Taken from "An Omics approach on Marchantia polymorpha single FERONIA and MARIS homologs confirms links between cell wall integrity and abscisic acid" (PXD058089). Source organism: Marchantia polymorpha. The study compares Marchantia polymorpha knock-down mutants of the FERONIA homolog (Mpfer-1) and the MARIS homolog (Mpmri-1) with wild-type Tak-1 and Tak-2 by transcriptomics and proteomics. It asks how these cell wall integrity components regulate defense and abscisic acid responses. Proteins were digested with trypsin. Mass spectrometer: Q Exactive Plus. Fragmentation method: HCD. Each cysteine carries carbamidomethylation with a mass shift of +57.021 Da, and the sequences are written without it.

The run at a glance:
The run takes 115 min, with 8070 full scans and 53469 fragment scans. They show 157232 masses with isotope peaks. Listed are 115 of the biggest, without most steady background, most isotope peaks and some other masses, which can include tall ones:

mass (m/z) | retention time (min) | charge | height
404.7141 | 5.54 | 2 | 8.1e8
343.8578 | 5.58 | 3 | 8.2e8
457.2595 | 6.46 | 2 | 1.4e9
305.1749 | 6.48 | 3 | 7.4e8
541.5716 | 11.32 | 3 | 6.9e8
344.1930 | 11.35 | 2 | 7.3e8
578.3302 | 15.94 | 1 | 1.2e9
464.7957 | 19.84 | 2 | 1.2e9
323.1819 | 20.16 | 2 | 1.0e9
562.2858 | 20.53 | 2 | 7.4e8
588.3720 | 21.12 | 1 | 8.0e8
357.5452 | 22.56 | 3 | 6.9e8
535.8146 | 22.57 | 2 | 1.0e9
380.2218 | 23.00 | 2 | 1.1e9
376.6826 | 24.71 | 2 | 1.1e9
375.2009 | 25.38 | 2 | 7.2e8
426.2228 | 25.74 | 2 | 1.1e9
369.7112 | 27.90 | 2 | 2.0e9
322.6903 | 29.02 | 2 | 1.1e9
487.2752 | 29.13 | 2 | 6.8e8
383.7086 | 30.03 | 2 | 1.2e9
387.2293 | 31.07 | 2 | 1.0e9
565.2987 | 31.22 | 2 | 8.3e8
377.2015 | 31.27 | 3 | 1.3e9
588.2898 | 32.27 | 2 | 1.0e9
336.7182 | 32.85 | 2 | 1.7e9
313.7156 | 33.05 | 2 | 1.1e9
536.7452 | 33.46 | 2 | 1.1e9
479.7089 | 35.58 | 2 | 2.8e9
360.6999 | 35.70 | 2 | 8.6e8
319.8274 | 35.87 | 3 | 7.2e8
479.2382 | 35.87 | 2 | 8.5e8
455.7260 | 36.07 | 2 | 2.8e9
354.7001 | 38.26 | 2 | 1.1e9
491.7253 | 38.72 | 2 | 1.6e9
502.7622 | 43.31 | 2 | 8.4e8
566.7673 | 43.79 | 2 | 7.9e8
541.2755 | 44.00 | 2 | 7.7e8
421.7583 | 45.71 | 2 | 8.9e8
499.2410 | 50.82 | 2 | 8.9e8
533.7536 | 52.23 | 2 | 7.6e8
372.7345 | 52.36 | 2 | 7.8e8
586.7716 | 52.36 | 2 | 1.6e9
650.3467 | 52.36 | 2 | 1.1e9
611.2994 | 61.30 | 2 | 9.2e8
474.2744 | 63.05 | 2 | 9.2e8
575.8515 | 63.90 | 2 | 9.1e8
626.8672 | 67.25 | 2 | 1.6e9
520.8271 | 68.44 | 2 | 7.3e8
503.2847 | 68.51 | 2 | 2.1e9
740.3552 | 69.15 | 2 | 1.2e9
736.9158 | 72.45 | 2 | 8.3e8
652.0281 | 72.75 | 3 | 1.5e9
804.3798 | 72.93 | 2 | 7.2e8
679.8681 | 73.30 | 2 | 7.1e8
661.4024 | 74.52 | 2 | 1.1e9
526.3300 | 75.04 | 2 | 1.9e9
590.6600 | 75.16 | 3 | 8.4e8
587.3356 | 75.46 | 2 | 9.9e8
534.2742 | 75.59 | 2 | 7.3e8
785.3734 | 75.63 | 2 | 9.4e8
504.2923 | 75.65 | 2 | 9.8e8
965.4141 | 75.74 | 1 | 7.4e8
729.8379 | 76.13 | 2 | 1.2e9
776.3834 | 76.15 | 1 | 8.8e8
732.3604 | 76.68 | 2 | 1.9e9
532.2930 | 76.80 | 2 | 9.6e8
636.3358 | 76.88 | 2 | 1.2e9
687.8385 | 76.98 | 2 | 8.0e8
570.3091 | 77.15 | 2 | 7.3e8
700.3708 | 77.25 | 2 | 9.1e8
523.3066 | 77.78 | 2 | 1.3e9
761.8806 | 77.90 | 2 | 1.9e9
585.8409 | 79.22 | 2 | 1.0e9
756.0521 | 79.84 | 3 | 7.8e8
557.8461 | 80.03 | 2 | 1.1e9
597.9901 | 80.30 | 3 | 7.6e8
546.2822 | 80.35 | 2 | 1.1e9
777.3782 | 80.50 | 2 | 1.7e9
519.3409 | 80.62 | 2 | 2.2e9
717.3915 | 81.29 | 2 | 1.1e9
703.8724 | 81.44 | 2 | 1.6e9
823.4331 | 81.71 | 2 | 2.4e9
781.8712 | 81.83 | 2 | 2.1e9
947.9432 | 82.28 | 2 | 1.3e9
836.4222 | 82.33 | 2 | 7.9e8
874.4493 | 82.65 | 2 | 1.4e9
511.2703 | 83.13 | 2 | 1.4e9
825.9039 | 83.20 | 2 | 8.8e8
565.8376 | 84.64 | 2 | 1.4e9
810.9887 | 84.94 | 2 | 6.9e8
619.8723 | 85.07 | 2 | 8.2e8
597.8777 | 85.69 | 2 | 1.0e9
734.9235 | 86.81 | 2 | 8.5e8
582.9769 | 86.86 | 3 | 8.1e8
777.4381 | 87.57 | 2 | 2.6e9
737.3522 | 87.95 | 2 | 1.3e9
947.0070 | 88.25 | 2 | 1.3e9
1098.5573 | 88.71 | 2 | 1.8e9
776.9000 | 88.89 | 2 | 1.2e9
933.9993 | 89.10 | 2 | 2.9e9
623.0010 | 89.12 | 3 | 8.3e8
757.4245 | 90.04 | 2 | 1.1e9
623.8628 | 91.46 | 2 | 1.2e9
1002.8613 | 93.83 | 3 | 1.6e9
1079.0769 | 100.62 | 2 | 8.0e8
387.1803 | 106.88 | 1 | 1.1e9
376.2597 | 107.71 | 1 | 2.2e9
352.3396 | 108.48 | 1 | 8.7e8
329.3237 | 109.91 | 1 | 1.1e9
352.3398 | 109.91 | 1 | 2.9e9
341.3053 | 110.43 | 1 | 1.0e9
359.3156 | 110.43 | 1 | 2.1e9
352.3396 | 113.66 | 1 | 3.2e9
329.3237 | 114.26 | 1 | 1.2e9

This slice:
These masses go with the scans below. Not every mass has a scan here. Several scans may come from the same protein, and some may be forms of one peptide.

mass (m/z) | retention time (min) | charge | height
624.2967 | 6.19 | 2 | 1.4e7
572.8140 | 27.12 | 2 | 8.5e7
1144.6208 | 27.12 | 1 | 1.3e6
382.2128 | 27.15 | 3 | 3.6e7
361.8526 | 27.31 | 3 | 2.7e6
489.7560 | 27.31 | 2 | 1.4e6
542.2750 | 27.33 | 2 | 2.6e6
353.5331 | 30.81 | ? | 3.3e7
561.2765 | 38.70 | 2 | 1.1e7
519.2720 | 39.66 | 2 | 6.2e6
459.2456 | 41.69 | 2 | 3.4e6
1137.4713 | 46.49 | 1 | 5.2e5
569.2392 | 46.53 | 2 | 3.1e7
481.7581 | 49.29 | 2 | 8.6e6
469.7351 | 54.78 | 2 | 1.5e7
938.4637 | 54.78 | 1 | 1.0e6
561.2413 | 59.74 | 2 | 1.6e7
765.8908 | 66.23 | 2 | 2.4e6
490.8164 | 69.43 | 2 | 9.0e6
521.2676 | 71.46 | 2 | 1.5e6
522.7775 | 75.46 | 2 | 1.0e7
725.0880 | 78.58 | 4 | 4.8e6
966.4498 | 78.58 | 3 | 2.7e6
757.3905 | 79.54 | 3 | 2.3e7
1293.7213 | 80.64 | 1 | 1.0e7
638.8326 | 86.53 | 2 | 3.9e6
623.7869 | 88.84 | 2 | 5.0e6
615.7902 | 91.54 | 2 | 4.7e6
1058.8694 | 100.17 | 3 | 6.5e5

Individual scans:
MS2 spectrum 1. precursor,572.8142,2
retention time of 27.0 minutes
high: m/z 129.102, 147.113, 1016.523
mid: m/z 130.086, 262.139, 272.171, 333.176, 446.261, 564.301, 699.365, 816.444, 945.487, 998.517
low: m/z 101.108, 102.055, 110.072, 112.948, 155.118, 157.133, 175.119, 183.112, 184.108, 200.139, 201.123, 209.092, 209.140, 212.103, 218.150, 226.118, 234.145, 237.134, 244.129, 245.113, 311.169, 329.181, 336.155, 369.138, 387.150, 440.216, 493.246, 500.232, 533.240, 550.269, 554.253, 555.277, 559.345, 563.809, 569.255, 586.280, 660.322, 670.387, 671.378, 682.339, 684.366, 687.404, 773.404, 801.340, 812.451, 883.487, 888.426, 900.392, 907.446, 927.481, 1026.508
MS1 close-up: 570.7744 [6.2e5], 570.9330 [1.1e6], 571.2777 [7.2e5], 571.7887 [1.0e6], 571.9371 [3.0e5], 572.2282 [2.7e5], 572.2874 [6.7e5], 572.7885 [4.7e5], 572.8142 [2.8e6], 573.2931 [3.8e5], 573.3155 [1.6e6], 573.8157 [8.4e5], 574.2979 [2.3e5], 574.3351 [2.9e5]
Annotated peaks: 101.108 is a(1); 102.055 is E immonium; 129.102 is y(1)-H2O; 130.086 is y(1)-NH3; 147.113 is y(1); 183.112 is b(2)-NH3; 200.139 is b(2); 244.129 is y(2)-H2O; 245.113 is y(2)-NH3; 262.139 is y(2); 311.169 is b(3)-H2O; 329.181 is b(3); 333.176 is y(3); 369.138 is EEQ-H2O internal; 387.150 is EEQ internal; 440.216 is b(4)-H2O; 446.261 is y(4); 500.232 is EEQL internal; 559.345 is y(5); 563.809 is p-H2O²⁺; 564.301 is p-NH3²⁺; 569.255 is b(5)-NH3; 586.280 is b(5); 682.339 is b(6)-NH3; 687.404 is y(6); 699.365 is b(6); 812.451 is b(7); 816.444 is y(7); 883.487 is b(8); 927.481 is y(8)-H2O; 945.487 is y(8); 998.517 is b(9); 1016.523 is y(9)
Leading candidate: KAEEQLLADK
Certainty: 0.99
From: Aspartate aminotransferase (AXG93_3384s1440, A0A176WEN9)

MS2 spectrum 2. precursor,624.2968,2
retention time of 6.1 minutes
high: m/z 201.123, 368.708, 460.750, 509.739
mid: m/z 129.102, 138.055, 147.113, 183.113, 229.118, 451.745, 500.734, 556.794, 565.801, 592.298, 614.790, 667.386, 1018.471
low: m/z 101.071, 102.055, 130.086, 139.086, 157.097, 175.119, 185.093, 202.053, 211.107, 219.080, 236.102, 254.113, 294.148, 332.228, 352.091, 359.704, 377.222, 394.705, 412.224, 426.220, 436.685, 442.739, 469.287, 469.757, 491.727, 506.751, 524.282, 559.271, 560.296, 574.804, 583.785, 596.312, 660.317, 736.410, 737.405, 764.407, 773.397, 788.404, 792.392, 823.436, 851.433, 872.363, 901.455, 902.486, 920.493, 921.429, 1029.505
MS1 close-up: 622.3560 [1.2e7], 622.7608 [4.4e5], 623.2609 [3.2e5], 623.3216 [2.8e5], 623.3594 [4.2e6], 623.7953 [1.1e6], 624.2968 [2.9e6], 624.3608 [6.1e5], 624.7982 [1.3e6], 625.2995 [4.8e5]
Annotated peaks: 101.071 is Q immonium; 129.102 is y(1)-H2O; 130.086 is y(1)-NH3; 147.113 is y(1); 219.080 is b(2); 294.148 is y(2); 506.751 is y(8)-NH3²⁺; 524.282 is b(5)-CH4SO; 592.298 is p-CH4SO²⁺; 596.312 is y(5)-CH4SO; 660.317 is y(5); 773.397 is y(6); 901.455 is y(7); 1029.505 is y(8)
Leading candidate: AM(ox)QQLTHQM(ox)K
Certainty: 0.90
From: Uncharacterized protein (AXG93_3960s1200, A0A176VH24)

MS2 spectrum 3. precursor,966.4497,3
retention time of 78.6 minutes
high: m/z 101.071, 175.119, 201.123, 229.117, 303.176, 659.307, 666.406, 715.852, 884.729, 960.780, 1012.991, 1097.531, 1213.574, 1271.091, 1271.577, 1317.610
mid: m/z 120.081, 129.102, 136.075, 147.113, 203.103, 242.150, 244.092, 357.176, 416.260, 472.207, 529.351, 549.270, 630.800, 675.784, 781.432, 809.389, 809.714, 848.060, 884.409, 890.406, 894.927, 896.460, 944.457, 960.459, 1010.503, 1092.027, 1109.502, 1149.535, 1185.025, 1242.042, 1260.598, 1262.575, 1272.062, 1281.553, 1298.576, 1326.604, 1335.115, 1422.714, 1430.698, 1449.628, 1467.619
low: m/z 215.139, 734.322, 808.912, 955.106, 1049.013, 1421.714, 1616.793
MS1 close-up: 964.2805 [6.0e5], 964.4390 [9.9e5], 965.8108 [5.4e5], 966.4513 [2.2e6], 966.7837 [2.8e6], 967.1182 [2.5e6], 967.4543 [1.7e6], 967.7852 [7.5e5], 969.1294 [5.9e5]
Annotated peaks: 101.071 is Q immonium; 136.075 is Y immonium; 175.119 is y(1); 201.123 is a(2); 229.117 is b(2); 242.150 is LQ internal; 244.092 is QD internal; 303.176 is y(3); 357.176 is b(3); 416.260 is y(4); 472.207 is b(4); 529.351 is y(5); 549.270 is y(10)²⁺; 630.800 is y(11)²⁺; 659.307 is y(12)²⁺; 666.406 is y(6); 675.784 is b(14)-H2O²⁺; 715.852 is y(13)²⁺; 734.322 is b(15)²⁺; 781.432 is y(7); 808.912 is y(15)²⁺; 890.406 is y(26)³⁺; 894.927 is y(17)²⁺; 896.460 is y(8); 944.457 is y(18)²⁺; 960.459 is p-H2O³⁺; 960.780 is p-NH3³⁺; 1010.503 is y(9); 1012.991 is y(19)²⁺; 1092.027 is y(21)²⁺; 1097.531 is y(10); 1109.502 is b(11); 1149.535 is y(22)²⁺; 1213.574 is y(24)²⁺; 1260.598 is y(11); 1262.575 is y(25)-NH3²⁺; 1271.091 is y(25)²⁺; 1281.553 is b(13); 1317.610 is y(12); 1326.604 is b(26)²⁺; 1335.115 is y(26)²⁺; 1430.698 is y(13); 1449.628 is b(15)-H2O; 1467.619 is b(15); 1616.793 is y(15)
Leading candidate: DLQDGADSAHVGDSVLGYSNDDHLLGAR
Certainty: 0.99
From: BHLH domain-containing protein (AXG93_723s1170, A0A176VEA5)

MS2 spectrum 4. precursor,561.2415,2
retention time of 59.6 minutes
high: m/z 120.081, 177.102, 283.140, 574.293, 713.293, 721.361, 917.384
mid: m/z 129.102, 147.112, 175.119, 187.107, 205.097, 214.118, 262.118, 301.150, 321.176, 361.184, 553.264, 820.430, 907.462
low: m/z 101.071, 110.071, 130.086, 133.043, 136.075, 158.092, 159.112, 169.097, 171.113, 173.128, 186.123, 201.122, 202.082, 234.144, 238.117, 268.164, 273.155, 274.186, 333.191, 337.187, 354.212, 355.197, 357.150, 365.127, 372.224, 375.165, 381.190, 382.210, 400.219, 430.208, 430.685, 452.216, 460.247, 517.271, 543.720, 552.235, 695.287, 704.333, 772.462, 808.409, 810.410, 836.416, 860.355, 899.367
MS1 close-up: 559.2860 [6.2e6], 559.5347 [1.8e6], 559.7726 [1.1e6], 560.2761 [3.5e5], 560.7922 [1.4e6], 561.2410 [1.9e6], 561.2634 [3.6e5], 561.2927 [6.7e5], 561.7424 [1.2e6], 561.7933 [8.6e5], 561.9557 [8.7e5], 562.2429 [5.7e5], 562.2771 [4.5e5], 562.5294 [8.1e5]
Annotated peaks: 120.081 is F immonium; 129.102 is y(1)-H2O; 130.086 is y(1)-NH3; 133.043 is C(cam) immonium; 147.112 is y(1); 177.102 is a(2); 205.097 is b(2); 234.144 is y(2); 262.118 is b(3); 321.176 is y(3); 357.150 is y(6)²⁺; 365.127 is GFC internal; 430.685 is y(7)²⁺; 452.216 is y(4); 552.235 is p-H2O²⁺; 553.264 is y(5); 695.287 is y(6)-H2O; 713.293 is y(6); 860.355 is y(7); 899.367 is y(8)-H2O; 917.384 is y(8)
Leading candidate: GFGFCTMSSK
Certainty: 0.99
From: RRM domain-containing protein (AXG93_4225s1560, A0A176WTC8)

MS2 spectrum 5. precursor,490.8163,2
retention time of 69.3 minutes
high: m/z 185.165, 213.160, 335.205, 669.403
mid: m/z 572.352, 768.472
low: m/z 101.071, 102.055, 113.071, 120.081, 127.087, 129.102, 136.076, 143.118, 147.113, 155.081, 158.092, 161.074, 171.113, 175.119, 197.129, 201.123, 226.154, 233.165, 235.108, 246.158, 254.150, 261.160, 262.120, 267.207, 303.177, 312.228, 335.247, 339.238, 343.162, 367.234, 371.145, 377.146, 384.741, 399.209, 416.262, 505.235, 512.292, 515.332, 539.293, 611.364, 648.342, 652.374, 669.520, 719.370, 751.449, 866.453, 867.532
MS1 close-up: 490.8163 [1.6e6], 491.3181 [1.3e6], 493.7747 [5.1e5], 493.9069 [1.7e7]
Annotated peaks: 127.087 is PG-CO internal; 143.118 is IG-CO internal; 155.081 is PG internal; 158.092 is y(1)-NH3; 171.113 is IG internal; 175.119 is y(1); 185.165 is a(2); 197.129 is VP internal; 213.160 is b(2); 246.158 is y(2); 254.150 is VPG internal; 303.177 is y(3); 312.228 is b(3); 335.205 is y(7)²⁺; 367.234 is PGVI internal; 384.741 is y(8)²⁺; 416.262 is y(4); 515.332 is y(5); 572.352 is y(6); 652.374 is y(7)-NH3; 669.403 is y(7); 751.449 is y(8)-NH3; 768.472 is y(8); 867.532 is y(9)
Leading candidate: IVVPGVIGAR
Certainty: 0.99
From: Sulfite oxidase (Mp_3g16210, A0AAF6B1D1)

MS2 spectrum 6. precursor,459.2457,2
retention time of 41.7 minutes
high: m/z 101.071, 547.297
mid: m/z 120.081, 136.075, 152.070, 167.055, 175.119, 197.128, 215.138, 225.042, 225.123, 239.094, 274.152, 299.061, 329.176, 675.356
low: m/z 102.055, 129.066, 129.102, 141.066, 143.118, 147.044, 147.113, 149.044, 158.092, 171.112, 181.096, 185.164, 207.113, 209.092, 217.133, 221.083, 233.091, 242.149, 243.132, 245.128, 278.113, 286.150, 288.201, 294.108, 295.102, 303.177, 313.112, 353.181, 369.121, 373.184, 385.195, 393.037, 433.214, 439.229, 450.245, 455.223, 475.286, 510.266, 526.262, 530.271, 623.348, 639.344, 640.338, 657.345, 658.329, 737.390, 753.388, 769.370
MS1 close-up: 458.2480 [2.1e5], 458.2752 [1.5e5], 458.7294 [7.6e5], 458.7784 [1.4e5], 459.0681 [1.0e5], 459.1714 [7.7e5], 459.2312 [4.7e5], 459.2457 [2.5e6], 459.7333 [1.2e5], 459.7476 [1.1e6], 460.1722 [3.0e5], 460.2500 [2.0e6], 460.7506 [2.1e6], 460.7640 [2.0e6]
Annotated peaks: 101.071 is Q immonium; 102.055 is a(1); 120.081 is F immonium; 158.092 is y(1)-NH3; 175.119 is y(1); 215.138 is a(2); 217.133 is PF-CO internal; 225.123 is b(2)-H2O; 242.149 is LQ internal; 243.132 is b(2); 245.128 is PF internal; 274.152 is y(4)²⁺; 286.150 is y(2)-NH3; 303.177 is y(2); 353.181 is b(3)-H2O; 373.184 is QPF internal; 433.214 is y(3)-NH3; 450.245 is y(3); 530.271 is y(4)-NH3; 547.297 is y(4); 658.329 is y(5)-NH3; 675.356 is y(5)
Leading candidate: ELQPFQR
Certainty: 0.99
From: Uncharacterized protein (AXG93_3960s1200, A0A176VH24)

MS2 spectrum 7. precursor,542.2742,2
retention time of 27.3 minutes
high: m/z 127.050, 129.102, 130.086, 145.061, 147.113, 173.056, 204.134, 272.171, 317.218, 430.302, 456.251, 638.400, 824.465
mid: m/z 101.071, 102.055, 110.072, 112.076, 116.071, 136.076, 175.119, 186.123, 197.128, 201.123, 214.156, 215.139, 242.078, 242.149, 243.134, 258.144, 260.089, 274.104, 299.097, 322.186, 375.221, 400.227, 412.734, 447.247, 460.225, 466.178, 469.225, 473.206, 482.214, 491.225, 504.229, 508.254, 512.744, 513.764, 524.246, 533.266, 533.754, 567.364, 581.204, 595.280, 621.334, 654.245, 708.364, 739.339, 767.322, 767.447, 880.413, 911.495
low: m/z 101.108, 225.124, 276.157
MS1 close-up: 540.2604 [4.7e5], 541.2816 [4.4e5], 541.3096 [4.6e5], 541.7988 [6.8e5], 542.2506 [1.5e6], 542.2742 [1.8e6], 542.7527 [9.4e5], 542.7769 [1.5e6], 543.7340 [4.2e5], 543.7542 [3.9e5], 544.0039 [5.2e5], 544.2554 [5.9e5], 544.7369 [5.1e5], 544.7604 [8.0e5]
Annotated peaks: 101.108 is K immonium; 102.055 is E immonium; 110.072 is H immonium; 129.102 is y(1)-H2O; 130.086 is y(1)-NH3; 145.061 is a(2); 147.113 is y(1); 173.056 is b(2); 186.123 is y(2)-H2O; 204.134 is y(2); 242.078 is b(3)-H2O; 260.089 is b(3); 274.104 is SGE internal; 299.097 is b(4)-H2O; 317.218 is y(3); 322.186 is AHL internal; 375.221 is y(7)-H2O²⁺; 412.734 is y(8)²⁺; 430.302 is y(4); 447.247 is y(9)-H2O²⁺; 456.251 is y(9)²⁺; 469.225 is b(10)²⁺; 513.764 is y(10)²⁺; 533.266 is p-H2O²⁺; 533.754 is p-NH3²⁺; 567.364 is y(5); 638.400 is y(6); 654.245 is b(7); 739.339 is a(8); 767.322 is b(8); 767.447 is y(7); 824.465 is y(8); 880.413 is b(9); 911.495 is y(9)
Leading candidate: GDSGEAHLLGK
Certainty: 0.99
From: BHLH domain-containing protein (AXG93_723s1170, A0A176VEA5)

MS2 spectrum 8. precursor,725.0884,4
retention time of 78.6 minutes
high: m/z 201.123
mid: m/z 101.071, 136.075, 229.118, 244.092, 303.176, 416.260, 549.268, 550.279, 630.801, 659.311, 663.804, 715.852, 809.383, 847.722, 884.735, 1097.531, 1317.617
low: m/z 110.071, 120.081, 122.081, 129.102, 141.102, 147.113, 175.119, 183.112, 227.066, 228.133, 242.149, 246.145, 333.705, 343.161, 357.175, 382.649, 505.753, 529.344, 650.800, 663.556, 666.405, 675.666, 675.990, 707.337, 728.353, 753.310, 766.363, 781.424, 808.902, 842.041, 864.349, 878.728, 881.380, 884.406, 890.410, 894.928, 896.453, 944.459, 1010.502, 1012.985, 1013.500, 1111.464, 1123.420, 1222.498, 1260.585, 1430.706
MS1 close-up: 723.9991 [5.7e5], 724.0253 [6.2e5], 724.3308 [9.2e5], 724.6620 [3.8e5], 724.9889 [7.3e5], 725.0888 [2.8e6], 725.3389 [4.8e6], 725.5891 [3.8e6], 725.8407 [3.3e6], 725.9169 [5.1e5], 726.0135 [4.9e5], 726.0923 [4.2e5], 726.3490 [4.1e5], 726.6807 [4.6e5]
Same neutral mass as scan 3, in a different charge state and at about the same time. The peaks in common include that scan's y(12)²⁺, y(13), y(13)²⁺, y(15)²⁺, y(17)²⁺, y(18)²⁺, y(19)²⁺ and y(26)³⁺.
Annotated peaks: 101.071 is Q immonium; 110.071 is H immonium; 136.075 is Y immonium; 175.119 is y(1); 201.123 is a(2); 229.118 is b(2); 242.149 is LQ internal; 244.092 is QD internal; 303.176 is y(3); 333.705 is y(6)²⁺; 357.175 is b(3); 416.260 is y(4); 505.753 is y(9)²⁺; 529.344 is y(5); 549.268 is y(10)²⁺; 630.801 is y(11)²⁺; 650.800 is y(12)-NH3²⁺; 659.311 is y(12)²⁺; 666.405 is y(6); 675.666 is y(19)³⁺; 707.337 is y(13)-NH3²⁺; 715.852 is y(13)²⁺; 728.353 is y(21)³⁺; 781.424 is y(7); 808.902 is y(15)²⁺; 809.383 is y(24)³⁺; 847.722 is y(25)³⁺; 884.735 is b(26)³⁺; 890.410 is y(26)³⁺; 894.928 is y(17)²⁺; 896.453 is y(8); 944.459 is y(18)²⁺; 1010.502 is y(9); 1012.985 is y(19)²⁺; 1097.531 is y(10); 1260.585 is y(11); 1317.617 is y(12); 1430.706 is y(13)
Leading candidate: DLQDGADSAHVGDSVLGYSNDDHLLGAR
Certainty: 0.99
From: BHLH domain-containing protein (AXG93_723s1170, A0A176VEA5)

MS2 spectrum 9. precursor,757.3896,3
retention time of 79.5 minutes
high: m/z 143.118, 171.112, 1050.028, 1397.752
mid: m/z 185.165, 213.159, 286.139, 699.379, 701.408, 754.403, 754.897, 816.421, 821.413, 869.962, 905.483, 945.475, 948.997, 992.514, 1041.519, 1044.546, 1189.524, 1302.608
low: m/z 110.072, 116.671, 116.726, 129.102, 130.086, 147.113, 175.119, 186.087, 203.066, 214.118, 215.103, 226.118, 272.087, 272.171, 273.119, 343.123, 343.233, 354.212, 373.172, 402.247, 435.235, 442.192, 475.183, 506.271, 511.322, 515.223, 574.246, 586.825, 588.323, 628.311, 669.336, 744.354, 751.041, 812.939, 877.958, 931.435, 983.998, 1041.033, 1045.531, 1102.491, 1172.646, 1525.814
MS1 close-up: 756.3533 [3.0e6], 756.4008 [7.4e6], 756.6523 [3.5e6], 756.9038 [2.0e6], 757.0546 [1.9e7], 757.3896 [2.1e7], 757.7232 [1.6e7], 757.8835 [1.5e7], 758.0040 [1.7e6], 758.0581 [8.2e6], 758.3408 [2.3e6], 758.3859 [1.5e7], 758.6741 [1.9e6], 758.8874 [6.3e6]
Annotated peaks: 143.118 is a(2); 171.112 is b(2); 175.119 is y(1); 186.087 is AN internal; 203.066 is DS internal; 214.118 is NV internal; 215.103 is VD internal; 226.118 is QP internal; 273.119 is SAN internal; 286.139 is b(3); 354.212 is PQK internal; 373.172 is b(4); 402.247 is y(3); 442.192 is b(5)-H2O; 586.825 is y(9)²⁺; 588.323 is y(4); 699.379 is y(11)²⁺; 701.408 is y(5); 744.354 is b(8); 754.403 is y(12)-H2O²⁺; 754.897 is y(12)-NH3²⁺; 812.939 is y(13)²⁺; 869.962 is y(14)²⁺; 905.483 is y(15)²⁺; 945.475 is y(7); 948.997 is y(16)²⁺; 983.998 is y(17)-NH3²⁺; 992.514 is y(17)²⁺; 1041.519 is y(18)-NH3²⁺; 1044.546 is y(8); 1050.028 is y(18)²⁺; 1172.646 is y(9); 1397.752 is y(11); 1525.814 is y(12)
Leading candidate: AVDSSANVQPQKVEDIWNLR as its M+1 isotope
Certainty: 0.99
From: Sulfite oxidase (Mp_3g16210, A0AAF6B1D1)

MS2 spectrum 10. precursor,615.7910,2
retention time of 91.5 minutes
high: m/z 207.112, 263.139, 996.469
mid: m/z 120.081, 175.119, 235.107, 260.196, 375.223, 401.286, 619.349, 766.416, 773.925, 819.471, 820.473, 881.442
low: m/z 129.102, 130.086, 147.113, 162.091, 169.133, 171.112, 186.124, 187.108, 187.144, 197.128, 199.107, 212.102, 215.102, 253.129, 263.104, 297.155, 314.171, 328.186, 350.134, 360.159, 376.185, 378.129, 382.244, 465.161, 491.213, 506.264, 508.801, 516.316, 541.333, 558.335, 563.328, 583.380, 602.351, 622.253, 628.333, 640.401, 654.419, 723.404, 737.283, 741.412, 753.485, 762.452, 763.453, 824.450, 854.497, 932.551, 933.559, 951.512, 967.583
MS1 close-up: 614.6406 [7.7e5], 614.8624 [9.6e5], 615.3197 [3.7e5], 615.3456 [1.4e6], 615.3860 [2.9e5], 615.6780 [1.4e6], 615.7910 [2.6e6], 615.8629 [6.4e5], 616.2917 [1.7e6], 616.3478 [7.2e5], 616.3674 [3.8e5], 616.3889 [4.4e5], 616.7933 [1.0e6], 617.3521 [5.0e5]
Annotated peaks: 120.081 is F immonium; 129.102 is y(1)-H2O; 130.086 is y(1)-NH3; 147.113 is y(1); 207.112 is a(2); 235.107 is b(2); 260.196 is y(2); 263.104 is FD internal; 350.134 is b(3); 360.159 is LMD internal; 375.223 is y(3); 376.185 is DFL internal; 378.129 is FDD internal; 465.161 is b(4); 491.213 is DDFL internal; 506.264 is y(4); 619.349 is y(5); 766.416 is y(6); 881.442 is y(7); 996.469 is y(8)
Leading candidate: SFDDFLMDLK
Certainty: 0.99
From: Uncharacterized protein (AXG93_3960s1200, A0A176VH24)

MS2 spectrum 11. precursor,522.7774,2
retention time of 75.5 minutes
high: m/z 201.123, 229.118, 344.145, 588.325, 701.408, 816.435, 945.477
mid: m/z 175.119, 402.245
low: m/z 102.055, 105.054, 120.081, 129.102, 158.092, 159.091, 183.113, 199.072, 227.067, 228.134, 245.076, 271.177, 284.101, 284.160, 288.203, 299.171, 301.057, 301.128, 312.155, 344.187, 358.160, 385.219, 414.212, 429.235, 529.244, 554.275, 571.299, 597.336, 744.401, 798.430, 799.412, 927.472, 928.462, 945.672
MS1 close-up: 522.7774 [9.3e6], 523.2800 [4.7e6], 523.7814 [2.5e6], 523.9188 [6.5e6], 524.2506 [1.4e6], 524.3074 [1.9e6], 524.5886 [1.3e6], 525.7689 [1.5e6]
Annotated peaks: 102.055 is E immonium; 158.092 is y(1)-NH3; 159.091 is W immonium; 175.119 is y(1); 201.123 is a(2); 227.067 is ED-H2O internal; 228.134 is NL internal; 229.118 is b(2); 245.076 is ED internal; 271.177 is y(2)-NH3; 288.203 is y(2); 301.128 is WN internal; 344.145 is b(3); 358.160 is EDI internal; 385.219 is y(3)-NH3; 402.245 is y(3); 414.212 is IWN internal; 571.299 is y(4)-NH3; 588.325 is y(4); 701.408 is y(5); 798.430 is y(6)-H2O; 799.412 is y(6)-NH3; 816.435 is y(6); 927.472 is y(7)-H2O; 945.477 is y(7)
Leading candidate: VEDIWNLR
Certainty: 0.99
From: Sulfite oxidase (Mp_3g16210, A0AAF6B1D1)

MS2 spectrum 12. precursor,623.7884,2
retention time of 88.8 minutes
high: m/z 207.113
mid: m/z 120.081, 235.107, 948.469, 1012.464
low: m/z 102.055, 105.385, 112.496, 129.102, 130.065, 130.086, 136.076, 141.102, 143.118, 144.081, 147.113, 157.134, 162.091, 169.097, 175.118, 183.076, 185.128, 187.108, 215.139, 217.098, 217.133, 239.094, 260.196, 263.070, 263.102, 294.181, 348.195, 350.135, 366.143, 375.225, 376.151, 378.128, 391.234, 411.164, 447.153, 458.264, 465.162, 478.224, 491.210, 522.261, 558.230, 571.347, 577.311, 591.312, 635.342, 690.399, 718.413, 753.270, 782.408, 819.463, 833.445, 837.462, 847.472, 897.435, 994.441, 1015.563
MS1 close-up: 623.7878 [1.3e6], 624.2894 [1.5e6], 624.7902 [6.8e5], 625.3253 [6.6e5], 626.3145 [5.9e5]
Compared with scan 10, the neutral mass is about 15.99 Da heavier. The peaks in common include scan 10's b(2), b(3), b(4), y(1), y(2) and y(3). Shifted by that mass: that scan's y(4) to 522.261, y(5) to 635.342, y(6) to 782.408, y(7) to 897.435, y(8) to 1012.464.
Annotated peaks: 120.081 is F immonium; 129.102 is y(1)-H2O; 130.086 is y(1)-NH3; 147.113 is y(1); 207.113 is a(2); 217.098 is b(2)-H2O; 235.107 is b(2); 260.196 is y(2); 263.070 is M(ox)D internal; 263.102 is FD internal; 350.135 is b(3); 375.225 is y(3); 376.151 is LM(ox)D internal; 378.128 is FDD internal; 447.153 is b(4)-H2O; 458.264 is y(4)-CH4SO; 465.162 is b(4); 491.210 is DDFL internal; 522.261 is y(4); 571.347 is y(5)-CH4SO; 635.342 is y(5); 718.413 is y(6)-CH4SO; 782.408 is y(6); 897.435 is y(7); 948.469 is y(8)-CH4SO; 994.441 is y(8)-H2O; 1012.464 is y(8)
Leading candidate: SFDDFLM(ox)DLK
Certainty: 0.99
From: Uncharacterized protein (AXG93_3960s1200, A0A176VH24)

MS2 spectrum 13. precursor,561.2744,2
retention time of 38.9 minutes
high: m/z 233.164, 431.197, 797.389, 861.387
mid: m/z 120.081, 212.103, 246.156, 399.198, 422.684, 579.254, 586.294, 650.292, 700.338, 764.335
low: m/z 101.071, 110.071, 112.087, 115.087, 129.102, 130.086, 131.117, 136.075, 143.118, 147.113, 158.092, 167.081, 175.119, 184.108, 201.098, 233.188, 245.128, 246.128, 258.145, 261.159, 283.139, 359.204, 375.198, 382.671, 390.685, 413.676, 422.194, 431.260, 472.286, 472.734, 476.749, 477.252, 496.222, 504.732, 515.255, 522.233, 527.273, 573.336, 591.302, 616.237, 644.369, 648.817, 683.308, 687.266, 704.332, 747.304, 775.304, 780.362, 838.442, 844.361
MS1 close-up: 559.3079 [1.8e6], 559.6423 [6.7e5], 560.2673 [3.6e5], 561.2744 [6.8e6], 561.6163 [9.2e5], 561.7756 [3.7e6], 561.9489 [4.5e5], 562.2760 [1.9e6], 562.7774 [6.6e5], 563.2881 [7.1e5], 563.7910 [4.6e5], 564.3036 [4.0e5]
Annotated peaks: 112.087 is R-NH3 immonium; 120.081 is F immonium; 158.092 is y(1)-NH3; 175.119 is y(1); 184.108 is PN-CO internal; 212.103 is PN internal; 233.164 is a(2); 245.128 is FP internal; 246.156 is y(2); 261.159 is b(2); 283.139 is PNA internal; 375.198 is y(3); 382.671 is y(7)²⁺; 399.198 is y(8)-CH4SO²⁺; 422.194 is y(8)-H2O²⁺; 422.684 is y(8)-NH3²⁺; 431.197 is y(8)²⁺; 472.734 is y(9)-CH4SO²⁺; 496.222 is y(9)-NH3²⁺; 504.732 is y(9)²⁺; 515.255 is y(5)-CH4SO; 522.233 is y(4); 579.254 is y(5); 586.294 is y(6)-CH4SO; 616.237 is PNAGM(ox)E internal; 650.292 is y(6); 700.338 is y(7)-CH4SO; 747.304 is y(7)-NH3; 764.335 is y(7); 797.389 is y(8)-CH4SO; 844.361 is y(8)-NH3; 861.387 is y(8)
Leading candidate: IFPNAGM(ox)EAR
Certainty: 0.99
From: Aspartate aminotransferase (AXG93_3384s1440, A0A176WEN9)

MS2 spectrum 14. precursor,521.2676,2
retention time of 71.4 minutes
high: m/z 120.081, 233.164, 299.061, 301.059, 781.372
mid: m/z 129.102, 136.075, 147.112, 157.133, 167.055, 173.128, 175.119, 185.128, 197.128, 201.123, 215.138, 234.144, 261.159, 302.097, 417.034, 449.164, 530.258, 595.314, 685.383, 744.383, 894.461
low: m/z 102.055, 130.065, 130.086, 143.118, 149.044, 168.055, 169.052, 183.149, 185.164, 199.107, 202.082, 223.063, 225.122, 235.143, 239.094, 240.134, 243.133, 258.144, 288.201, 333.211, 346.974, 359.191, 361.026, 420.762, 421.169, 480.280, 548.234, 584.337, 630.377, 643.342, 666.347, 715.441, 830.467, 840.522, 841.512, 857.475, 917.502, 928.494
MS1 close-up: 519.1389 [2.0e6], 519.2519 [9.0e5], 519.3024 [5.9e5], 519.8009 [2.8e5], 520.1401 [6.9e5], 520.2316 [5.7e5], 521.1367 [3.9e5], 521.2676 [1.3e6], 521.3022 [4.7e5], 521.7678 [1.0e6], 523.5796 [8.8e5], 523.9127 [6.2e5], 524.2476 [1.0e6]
Annotated peaks: 120.081 is F immonium; 129.102 is y(1)-H2O; 130.086 is y(1)-NH3; 147.112 is y(1); 233.164 is a(2); 234.144 is y(2); 261.159 is b(2); 302.097 is DAD internal; 333.211 is y(3); 449.164 is DADF internal; 480.280 is y(4); 595.314 is y(5); 666.347 is y(6); 781.372 is y(7); 894.461 is y(8)
Leading candidate: FLDADFVSK
Certainty: 0.99
From: Aminotransferase class V domain-containing protein (AXG93_2396s1050, A0A176VD07)
Another precursor seems to contribute: LALTLPEER [z=2] - 175.119 is y(1); 185.128 is b(2); 530.258 is y(4); 643.342 is y(5); 744.383 is y(6); 857.475 is y(7)

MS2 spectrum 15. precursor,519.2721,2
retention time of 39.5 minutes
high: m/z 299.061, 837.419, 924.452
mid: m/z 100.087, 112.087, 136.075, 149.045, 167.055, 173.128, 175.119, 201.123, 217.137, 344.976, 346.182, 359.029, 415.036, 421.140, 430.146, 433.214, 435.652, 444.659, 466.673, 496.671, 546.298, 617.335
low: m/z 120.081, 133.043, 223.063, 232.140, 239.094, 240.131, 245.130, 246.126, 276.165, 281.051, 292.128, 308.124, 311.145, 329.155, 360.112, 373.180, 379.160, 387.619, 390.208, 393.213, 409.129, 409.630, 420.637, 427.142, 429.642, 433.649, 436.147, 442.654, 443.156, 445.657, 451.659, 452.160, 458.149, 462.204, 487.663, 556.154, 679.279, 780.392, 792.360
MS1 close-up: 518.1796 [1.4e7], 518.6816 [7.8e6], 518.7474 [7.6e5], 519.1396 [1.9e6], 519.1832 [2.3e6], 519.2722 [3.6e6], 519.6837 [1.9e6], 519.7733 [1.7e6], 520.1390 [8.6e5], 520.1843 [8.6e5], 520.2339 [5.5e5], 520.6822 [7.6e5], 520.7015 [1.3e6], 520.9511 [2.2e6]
Annotated peaks: 112.087 is R-NH3 immonium; 136.075 is Y immonium; 173.128 is a(2); 175.119 is y(1); 201.123 is b(2); 232.140 is y(2); 240.131 is b(3)-H2O; 292.128 is GYA internal; 308.124 is SGY internal; 329.155 is y(4)-NH3; 346.182 is y(4); 379.160 is SGYA internal; 433.214 is y(5); 546.298 is y(6); 617.335 is y(7); 780.392 is y(8); 837.419 is y(9); 924.452 is y(10)
Leading candidate: ISGYALSGGGR
Certainty: 0.99
From: Sulfite oxidase (Mp_3g16210, A0AAF6B1D1)

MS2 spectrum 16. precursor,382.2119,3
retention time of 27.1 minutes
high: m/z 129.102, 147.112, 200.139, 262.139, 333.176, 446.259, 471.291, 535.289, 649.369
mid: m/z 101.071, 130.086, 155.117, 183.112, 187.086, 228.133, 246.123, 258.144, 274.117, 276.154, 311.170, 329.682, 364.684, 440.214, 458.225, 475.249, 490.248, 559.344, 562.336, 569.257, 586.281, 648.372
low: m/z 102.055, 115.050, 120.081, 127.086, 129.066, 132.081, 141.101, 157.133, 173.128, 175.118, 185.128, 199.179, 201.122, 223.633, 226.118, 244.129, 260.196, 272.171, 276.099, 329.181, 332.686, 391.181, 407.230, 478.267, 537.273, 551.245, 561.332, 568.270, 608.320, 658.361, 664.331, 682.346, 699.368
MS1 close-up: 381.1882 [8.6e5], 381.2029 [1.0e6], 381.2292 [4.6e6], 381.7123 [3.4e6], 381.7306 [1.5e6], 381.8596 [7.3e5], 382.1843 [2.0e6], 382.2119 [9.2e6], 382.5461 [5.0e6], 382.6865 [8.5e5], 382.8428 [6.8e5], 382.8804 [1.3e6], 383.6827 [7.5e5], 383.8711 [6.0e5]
The same neutral mass as scan 1, in a different charge state and at about the same time. Recurring here: scan 1's b(3), b(5), b(6), y(1), y(2), y(3), y(4) and y(5).
Annotated peaks: 101.071 is Q immonium; 102.055 is E immonium; 129.102 is y(1)-H2O; 130.086 is y(1)-NH3; 147.112 is y(1); 157.133 is LA-CO internal; 183.112 is b(2)-NH3; 185.128 is LA internal; 200.139 is b(2); 223.633 is y(4)²⁺; 244.129 is y(2)-H2O; 262.139 is y(2); 311.170 is b(3)-H2O; 329.181 is b(3); 333.176 is y(3); 440.214 is b(4)-H2O; 446.259 is y(4); 458.225 is b(4); 559.344 is y(5); 568.270 is b(5)-H2O; 569.257 is b(5)-NH3; 586.281 is b(5); 699.368 is b(6)
Leading candidate: KAEEQLLADK
Certainty: 0.99
From: Aspartate aminotransferase (AXG93_3384s1440, A0A176WEN9)
Another precursor seems to contribute: NLGAM(ox)LK [z=2] - 228.133 is b(2); 260.196 is y(2); 407.230 is y(3); 478.267 is y(4); 535.289 is y(5); 648.372 is y(6)

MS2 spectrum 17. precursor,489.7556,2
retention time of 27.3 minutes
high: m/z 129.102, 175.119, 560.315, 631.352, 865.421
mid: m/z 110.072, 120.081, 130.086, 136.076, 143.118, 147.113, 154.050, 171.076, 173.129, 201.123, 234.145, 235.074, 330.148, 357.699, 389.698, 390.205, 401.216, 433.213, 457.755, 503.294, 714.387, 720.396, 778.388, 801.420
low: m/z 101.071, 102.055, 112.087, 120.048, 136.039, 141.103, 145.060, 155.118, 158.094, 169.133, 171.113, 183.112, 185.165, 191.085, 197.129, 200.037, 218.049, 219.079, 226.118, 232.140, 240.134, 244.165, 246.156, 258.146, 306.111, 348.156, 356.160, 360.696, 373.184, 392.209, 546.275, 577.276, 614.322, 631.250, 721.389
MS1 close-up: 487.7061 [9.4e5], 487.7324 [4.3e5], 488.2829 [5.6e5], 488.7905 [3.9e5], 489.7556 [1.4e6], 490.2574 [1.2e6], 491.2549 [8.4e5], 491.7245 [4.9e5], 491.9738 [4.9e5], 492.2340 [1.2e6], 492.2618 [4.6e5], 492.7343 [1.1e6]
Annotated peaks: 112.087 is R-NH3 immonium; 143.118 is GL-CO internal; 158.094 is y(1)-NH3; 171.113 is GL internal; 173.129 is a(2); 175.119 is y(1); 183.112 is b(2)-H2O; 191.085 is M(ox)A-CO internal; 201.123 is b(2); 219.079 is M(ox)A internal; 235.074 is SM(ox) internal; 306.111 is SM(ox)A internal; 330.148 is b(3)-H2O; 348.156 is b(3); 357.699 is y(7)-CH4SO²⁺; 373.184 is y(3)-NH3; 389.698 is y(7)²⁺; 390.205 is y(3); 401.216 is y(8)-CH4SO²⁺; 433.213 is y(8)²⁺; 457.755 is p-CH4SO²⁺; 503.294 is y(4); 560.315 is y(5); 614.322 is y(6)-NH3; 631.352 is y(6); 714.387 is y(7)-CH4SO; 778.388 is y(7); 801.420 is y(8)-CH4SO; 865.421 is y(8)
Leading candidate: ISM(ox)AGLNTR
Certainty: 0.99
From: Aspartate aminotransferase (AXG93_3384s1440, A0A176WEN9)

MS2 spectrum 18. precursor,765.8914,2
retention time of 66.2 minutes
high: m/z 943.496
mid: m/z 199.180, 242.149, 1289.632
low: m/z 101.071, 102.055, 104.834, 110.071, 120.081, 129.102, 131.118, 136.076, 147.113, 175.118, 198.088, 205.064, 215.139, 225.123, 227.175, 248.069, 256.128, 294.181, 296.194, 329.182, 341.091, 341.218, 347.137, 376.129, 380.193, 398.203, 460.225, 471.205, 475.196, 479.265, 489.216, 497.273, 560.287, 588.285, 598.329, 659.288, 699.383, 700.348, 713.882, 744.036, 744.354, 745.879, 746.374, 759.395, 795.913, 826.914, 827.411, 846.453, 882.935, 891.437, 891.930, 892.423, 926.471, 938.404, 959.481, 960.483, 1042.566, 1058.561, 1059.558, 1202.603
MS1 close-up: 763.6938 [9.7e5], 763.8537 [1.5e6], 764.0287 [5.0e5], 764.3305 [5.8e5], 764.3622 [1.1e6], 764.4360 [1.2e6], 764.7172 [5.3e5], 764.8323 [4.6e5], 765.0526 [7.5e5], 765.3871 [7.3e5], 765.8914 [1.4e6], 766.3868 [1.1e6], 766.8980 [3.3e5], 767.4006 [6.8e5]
Annotated peaks: 101.071 is Q immonium; 120.081 is F immonium; 175.118 is y(1); 225.123 is b(2)-NH3; 242.149 is b(2); 248.069 is SC internal; 256.128 is TGP internal; 329.182 is b(3); 347.137 is SCV internal; 376.129 is QSC internal; 471.205 is b(4)-H2O; 475.196 is QSCV internal; 489.216 is b(4); 560.287 is a(5); 588.285 is b(5); 598.329 is y(6); 699.383 is y(7); 700.348 is y(13)-H2O²⁺; 846.453 is y(8); 926.471 is y(9)-NH3; 943.496 is y(9); 1042.566 is y(10); 1202.603 is b(11); 1289.632 is y(12)
Leading candidate: LQSCVPFTPATGPR
Certainty: 0.99
From: Uncharacterized protein (AXG93_3960s1200, A0A176VH24)

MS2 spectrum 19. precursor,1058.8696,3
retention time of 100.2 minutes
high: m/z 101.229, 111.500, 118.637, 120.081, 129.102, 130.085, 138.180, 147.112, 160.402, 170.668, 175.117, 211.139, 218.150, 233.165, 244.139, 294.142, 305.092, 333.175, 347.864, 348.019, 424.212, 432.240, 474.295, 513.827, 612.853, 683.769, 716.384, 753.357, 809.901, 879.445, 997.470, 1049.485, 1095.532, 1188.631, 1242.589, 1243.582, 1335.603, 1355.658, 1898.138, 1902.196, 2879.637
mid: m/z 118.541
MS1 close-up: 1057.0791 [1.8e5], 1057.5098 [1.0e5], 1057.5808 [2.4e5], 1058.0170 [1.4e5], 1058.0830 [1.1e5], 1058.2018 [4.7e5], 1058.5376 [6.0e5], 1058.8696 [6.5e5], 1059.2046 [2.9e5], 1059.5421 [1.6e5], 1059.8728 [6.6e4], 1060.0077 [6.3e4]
Annotated peaks: 120.081 is F immonium; 129.102 is y(1)-H2O; 130.085 is y(1)-NH3; 147.112 is y(1); 218.150 is y(2); 233.165 is a(2); 333.175 is y(3); 432.240 is y(4); 716.384 is y(7); 879.445 is y(8); 1095.532 is y(10); 1242.589 is y(11); 1243.582 is y(11) isotope; 1335.603 is b(12); 1355.658 is y(12)
Leading candidate: IFTGNLSWSVDDVALAQLFSEYGQVVDAK as its M+2 isotope
Certainty: 0.90
From: RRM domain-containing protein (AXG93_4225s1560, A0A176WTC8)

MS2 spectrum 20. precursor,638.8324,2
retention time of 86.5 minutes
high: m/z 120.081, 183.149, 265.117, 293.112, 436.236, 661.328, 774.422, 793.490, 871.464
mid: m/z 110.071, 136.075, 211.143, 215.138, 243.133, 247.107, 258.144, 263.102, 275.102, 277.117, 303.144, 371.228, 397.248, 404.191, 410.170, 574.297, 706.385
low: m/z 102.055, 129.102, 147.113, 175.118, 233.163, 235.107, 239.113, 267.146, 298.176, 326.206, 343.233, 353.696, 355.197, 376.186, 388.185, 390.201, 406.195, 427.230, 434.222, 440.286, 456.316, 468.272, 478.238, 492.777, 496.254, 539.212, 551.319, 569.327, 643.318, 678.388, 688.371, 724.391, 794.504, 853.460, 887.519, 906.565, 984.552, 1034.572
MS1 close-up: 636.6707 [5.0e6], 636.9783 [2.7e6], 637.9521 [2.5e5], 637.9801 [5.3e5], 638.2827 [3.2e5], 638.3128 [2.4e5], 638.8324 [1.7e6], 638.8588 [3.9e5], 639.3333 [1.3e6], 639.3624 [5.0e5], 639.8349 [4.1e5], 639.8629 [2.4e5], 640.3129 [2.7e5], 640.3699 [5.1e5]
Annotated peaks: 102.055 is a(1); 110.071 is H immonium; 120.081 is F immonium; 136.075 is Y immonium; 183.149 is LP-CO internal; 211.143 is LP internal; 215.138 is IT internal; 239.113 is TH internal; 258.144 is ISG internal; 265.117 is a(2); 275.102 is b(2)-H2O; 293.112 is b(2); 298.176 is PIS internal; 303.144 is y(2); 355.197 is PISG internal; 371.228 is ISGI internal; 388.185 is b(3)-H2O; 404.191 is y(3); 406.195 is b(3); 427.230 is y(8)-H2O²⁺; 436.236 is y(8)²⁺; 492.777 is y(9)²⁺; 569.327 is PISGIT internal; 574.297 is y(5); 643.318 is y(6)-H2O; 661.328 is y(6); 853.460 is y(8)-H2O; 871.464 is y(8); 984.552 is y(9)
Leading candidate: EYLPISGITHF
Certainty: 0.99
From: Aspartate aminotransferase (AXG93_3384s1440, A0A176WEN9)

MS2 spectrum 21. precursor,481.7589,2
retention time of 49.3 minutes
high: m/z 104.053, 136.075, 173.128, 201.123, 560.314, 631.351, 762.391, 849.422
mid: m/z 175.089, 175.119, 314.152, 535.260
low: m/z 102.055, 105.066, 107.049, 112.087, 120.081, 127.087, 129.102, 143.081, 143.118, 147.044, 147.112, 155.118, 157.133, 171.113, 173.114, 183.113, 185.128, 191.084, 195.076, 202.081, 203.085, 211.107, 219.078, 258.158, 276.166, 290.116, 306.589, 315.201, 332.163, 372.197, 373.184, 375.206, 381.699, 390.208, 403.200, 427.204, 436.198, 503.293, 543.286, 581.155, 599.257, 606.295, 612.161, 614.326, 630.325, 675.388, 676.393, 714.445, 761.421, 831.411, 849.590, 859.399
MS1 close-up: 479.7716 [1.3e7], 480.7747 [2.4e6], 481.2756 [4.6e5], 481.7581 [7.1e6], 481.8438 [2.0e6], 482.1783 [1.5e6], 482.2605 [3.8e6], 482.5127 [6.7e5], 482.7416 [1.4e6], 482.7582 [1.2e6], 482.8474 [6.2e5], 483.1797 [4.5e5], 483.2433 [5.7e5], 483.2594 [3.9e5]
Against scan 17, this peptide measures about 15.99 Da lighter. Recurring here: scan 17's b(2), y(1), y(3), y(4), y(5) and y(6). Shifted by that mass, divided by the ion's charge: scan 17's b(3) to 332.163, y(7) to 762.391, y(7)²⁺ to 381.699, y(8) to 849.422.
Annotated peaks: 104.053 is M immonium; 112.087 is R-NH3 immonium; 143.118 is GL-CO internal; 171.113 is GL internal; 173.128 is a(2); 175.089 is MA-CO internal; 175.119 is y(1); 183.113 is b(2)-H2O; 191.084 is SM-CO internal; 201.123 is b(2); 203.085 is MA internal; 219.078 is SM internal; 258.158 is y(2)-H2O; 276.166 is y(2); 290.116 is SMA internal; 314.152 is b(3)-H2O; 332.163 is b(3); 372.197 is y(3)-H2O; 373.184 is y(3)-NH3; 375.206 is a(4); 381.699 is y(7)²⁺; 390.208 is y(3); 403.200 is b(4); 503.293 is y(4); 543.286 is y(5)-NH3; 560.314 is y(5); 614.326 is y(6)-NH3; 631.351 is y(6); 762.391 is y(7); 831.411 is y(8)-H2O; 849.422 is y(8)
Leading candidate: ISMAGLNTR
Certainty: 0.99
From: Aspartate aminotransferase (AXG93_3384s1440, A0A176WEN9)

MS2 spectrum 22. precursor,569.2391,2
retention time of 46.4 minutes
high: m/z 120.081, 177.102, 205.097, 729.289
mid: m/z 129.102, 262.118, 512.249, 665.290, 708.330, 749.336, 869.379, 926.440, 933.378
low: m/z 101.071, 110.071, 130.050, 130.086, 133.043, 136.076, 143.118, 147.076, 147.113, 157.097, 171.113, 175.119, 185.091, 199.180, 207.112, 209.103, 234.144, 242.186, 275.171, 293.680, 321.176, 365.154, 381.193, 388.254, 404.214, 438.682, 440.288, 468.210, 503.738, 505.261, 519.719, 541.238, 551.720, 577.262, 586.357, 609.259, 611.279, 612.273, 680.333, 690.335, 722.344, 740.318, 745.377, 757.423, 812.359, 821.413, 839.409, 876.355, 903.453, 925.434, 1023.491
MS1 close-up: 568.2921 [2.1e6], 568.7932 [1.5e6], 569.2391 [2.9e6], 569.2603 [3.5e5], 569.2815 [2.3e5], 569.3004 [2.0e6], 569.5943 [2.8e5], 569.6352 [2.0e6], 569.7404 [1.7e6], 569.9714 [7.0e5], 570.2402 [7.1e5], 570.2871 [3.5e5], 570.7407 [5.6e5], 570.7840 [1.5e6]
Compared with scan 4, the neutral mass is about 16.00 Da heavier. Recurring here: that scan's b(2), b(3), y(1), y(2) and y(3). Moved by the same mass, divided by the ion's charge: scan 4's y(4) to 468.210, y(6) to 729.289, y(7) to 876.355, y(7)²⁺ to 438.682, y(8) to 933.378.
Annotated peaks: 120.081 is F immonium; 129.102 is y(1)-H2O; 130.086 is y(1)-NH3; 133.043 is C(cam) immonium; 147.113 is y(1); 177.102 is a(2); 205.097 is b(2); 234.144 is y(2); 262.118 is b(3); 321.176 is y(3); 404.214 is y(4)-CH4SO; 438.682 is y(7)²⁺; 468.210 is y(4); 505.261 is y(5)-CH4SO; 665.290 is y(6)-CH4SO; 729.289 is y(6); 812.359 is y(7)-CH4SO; 869.379 is y(8)-CH4SO; 876.355 is y(7); 933.378 is y(8)
Leading candidate: GFGFCTM(ox)SSK
Certainty: 0.99
From: RRM domain-containing protein (AXG93_4225s1560, A0A176WTC8)

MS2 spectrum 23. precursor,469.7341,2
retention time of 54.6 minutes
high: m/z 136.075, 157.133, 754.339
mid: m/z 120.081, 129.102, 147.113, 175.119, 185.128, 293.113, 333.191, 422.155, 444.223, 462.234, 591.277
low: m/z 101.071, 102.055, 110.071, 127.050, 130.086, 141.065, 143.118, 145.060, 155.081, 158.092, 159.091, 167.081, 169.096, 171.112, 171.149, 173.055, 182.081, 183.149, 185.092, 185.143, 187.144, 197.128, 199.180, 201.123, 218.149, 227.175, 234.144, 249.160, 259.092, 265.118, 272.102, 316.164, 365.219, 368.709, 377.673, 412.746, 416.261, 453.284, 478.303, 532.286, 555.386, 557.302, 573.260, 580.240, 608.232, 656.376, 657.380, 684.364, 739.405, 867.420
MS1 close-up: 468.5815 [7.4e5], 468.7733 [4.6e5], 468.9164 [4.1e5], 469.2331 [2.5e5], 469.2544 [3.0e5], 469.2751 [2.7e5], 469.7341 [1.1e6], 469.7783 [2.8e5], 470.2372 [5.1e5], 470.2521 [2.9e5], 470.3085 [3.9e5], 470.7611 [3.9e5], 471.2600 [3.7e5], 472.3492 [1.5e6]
Annotated peaks: 102.055 is E immonium; 129.102 is y(1)-H2O; 130.086 is y(1)-NH3; 136.075 is Y immonium; 147.113 is y(1); 157.133 is a(2); 159.091 is W immonium; 185.128 is b(2); 259.092 is EE internal; 265.118 is YE-CO internal; 293.113 is YE internal; 316.164 is y(2)-NH3; 333.191 is y(2); 377.673 is y(5)²⁺; 422.155 is YEE internal; 444.223 is y(3)-H2O; 462.234 is y(3); 573.260 is y(4)-H2O; 591.277 is y(4); 608.232 is YEEW internal; 754.339 is y(5); 867.420 is y(6)
Leading candidate: ALYEEWK
Certainty: 0.99
From: Aspartate aminotransferase (AXG93_3384s1440, A0A176WEN9)

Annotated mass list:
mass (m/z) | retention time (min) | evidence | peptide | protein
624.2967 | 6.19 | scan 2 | AM(ox)QQLTHQM(ox)K | Uncharacterized protein (A0A176VH24)
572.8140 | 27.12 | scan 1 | KAEEQLLADK | Aspartate aminotransferase (A0A176WEN9)
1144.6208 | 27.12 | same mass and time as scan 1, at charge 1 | KAEEQLLADK | Aspartate aminotransferase (A0A176WEN9)
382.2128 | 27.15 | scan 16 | KAEEQLLADK | Aspartate aminotransferase (A0A176WEN9)
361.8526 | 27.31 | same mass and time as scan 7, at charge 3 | GDSGEAHLLGK | BHLH domain-containing protein (A0A176VEA5)
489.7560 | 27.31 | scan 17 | ISM(ox)AGLNTR | Aspartate aminotransferase (A0A176WEN9)
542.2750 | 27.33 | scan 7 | GDSGEAHLLGK | BHLH domain-containing protein (A0A176VEA5)
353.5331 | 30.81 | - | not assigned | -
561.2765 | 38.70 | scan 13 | IFPNAGM(ox)EAR | Aspartate aminotransferase (A0A176WEN9)
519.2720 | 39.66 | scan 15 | ISGYALSGGGR | Sulfite oxidase (A0AAF6B1D1)
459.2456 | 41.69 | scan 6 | ELQPFQR | Uncharacterized protein (A0A176VH24)
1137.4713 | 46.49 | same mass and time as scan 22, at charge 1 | GFGFCTM(ox)SSK | RRM domain-containing protein (A0A176WTC8)
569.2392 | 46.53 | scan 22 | GFGFCTM(ox)SSK | RRM domain-containing protein (A0A176WTC8)
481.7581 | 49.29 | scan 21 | ISMAGLNTR | Aspartate aminotransferase (A0A176WEN9)
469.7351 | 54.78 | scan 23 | ALYEEWK | Aspartate aminotransferase (A0A176WEN9)
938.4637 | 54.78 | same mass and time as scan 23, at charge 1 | ALYEEWK | Aspartate aminotransferase (A0A176WEN9)
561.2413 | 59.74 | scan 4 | GFGFCTMSSK | RRM domain-containing protein (A0A176WTC8)
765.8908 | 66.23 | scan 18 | LQSCVPFTPATGPR | Uncharacterized protein (A0A176VH24)
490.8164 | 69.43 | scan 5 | IVVPGVIGAR | Sulfite oxidase (A0AAF6B1D1)
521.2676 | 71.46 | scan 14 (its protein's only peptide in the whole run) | FLDADFVSK | Aminotransferase class V domain-containing protein (A0A176VD07) (rests on one peptide)
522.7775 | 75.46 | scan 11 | VEDIWNLR | Sulfite oxidase (A0AAF6B1D1)
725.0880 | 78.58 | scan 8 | DLQDGADSAHVGDSVLGYSNDDHLLGAR | BHLH domain-containing protein (A0A176VEA5)
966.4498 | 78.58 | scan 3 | DLQDGADSAHVGDSVLGYSNDDHLLGAR | BHLH domain-containing protein (A0A176VEA5)
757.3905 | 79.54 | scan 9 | AVDSSANVQPQKVEDIWNLR as its M+1 isotope | Sulfite oxidase (A0AAF6B1D1)
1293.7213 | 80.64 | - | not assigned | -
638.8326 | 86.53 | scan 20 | EYLPISGITHF | Aspartate aminotransferase (A0A176WEN9)
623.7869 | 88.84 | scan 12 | SFDDFLM(ox)DLK | Uncharacterized protein (A0A176VH24)
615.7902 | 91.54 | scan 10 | SFDDFLMDLK | Uncharacterized protein (A0A176VH24)
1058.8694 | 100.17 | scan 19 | IFTGNLSWSVDDVALAQLFSEYGQVVDAK as its M+2 isotope | RRM domain-containing protein (A0A176WTC8)

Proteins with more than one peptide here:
- Scans 1, 13, 16, 17, 20, 21 and 23: 5 peptides of Aspartate aminotransferase (AXG93_3384s1440, A0A176WEN9). These scans cover residues 142-151, 156-166, 229-238, 397-403 and 470-478 of its 495 residues.
- Scans 2, 6, 10, 12 and 18: 4 peptides of Uncharacterized protein (AXG93_3960s1200, A0A176VH24). These scans cover residues 32-38, 175-188, 207-216 and 255-264 of its 592 residues.
- Scans 3, 7 and 8: 2 peptides of BHLH domain-containing protein (AXG93_723s1170, A0A176VEA5). These scans cover residues 288-315 and 390-400 of its 770 residues.
- Scans 4, 19 and 22: 2 peptides of RRM domain-containing protein (AXG93_4225s1560, A0A176WTC8). These scans cover residues 222-250 and 262-271 of its 332 residues.
- Scans 5, 9, 11 and 15: 4 peptides of Sulfite oxidase (Mp_3g16210, A0AAF6B1D1). These scans cover residues 208-217, 287-297 and 361-380 of its 403 residues.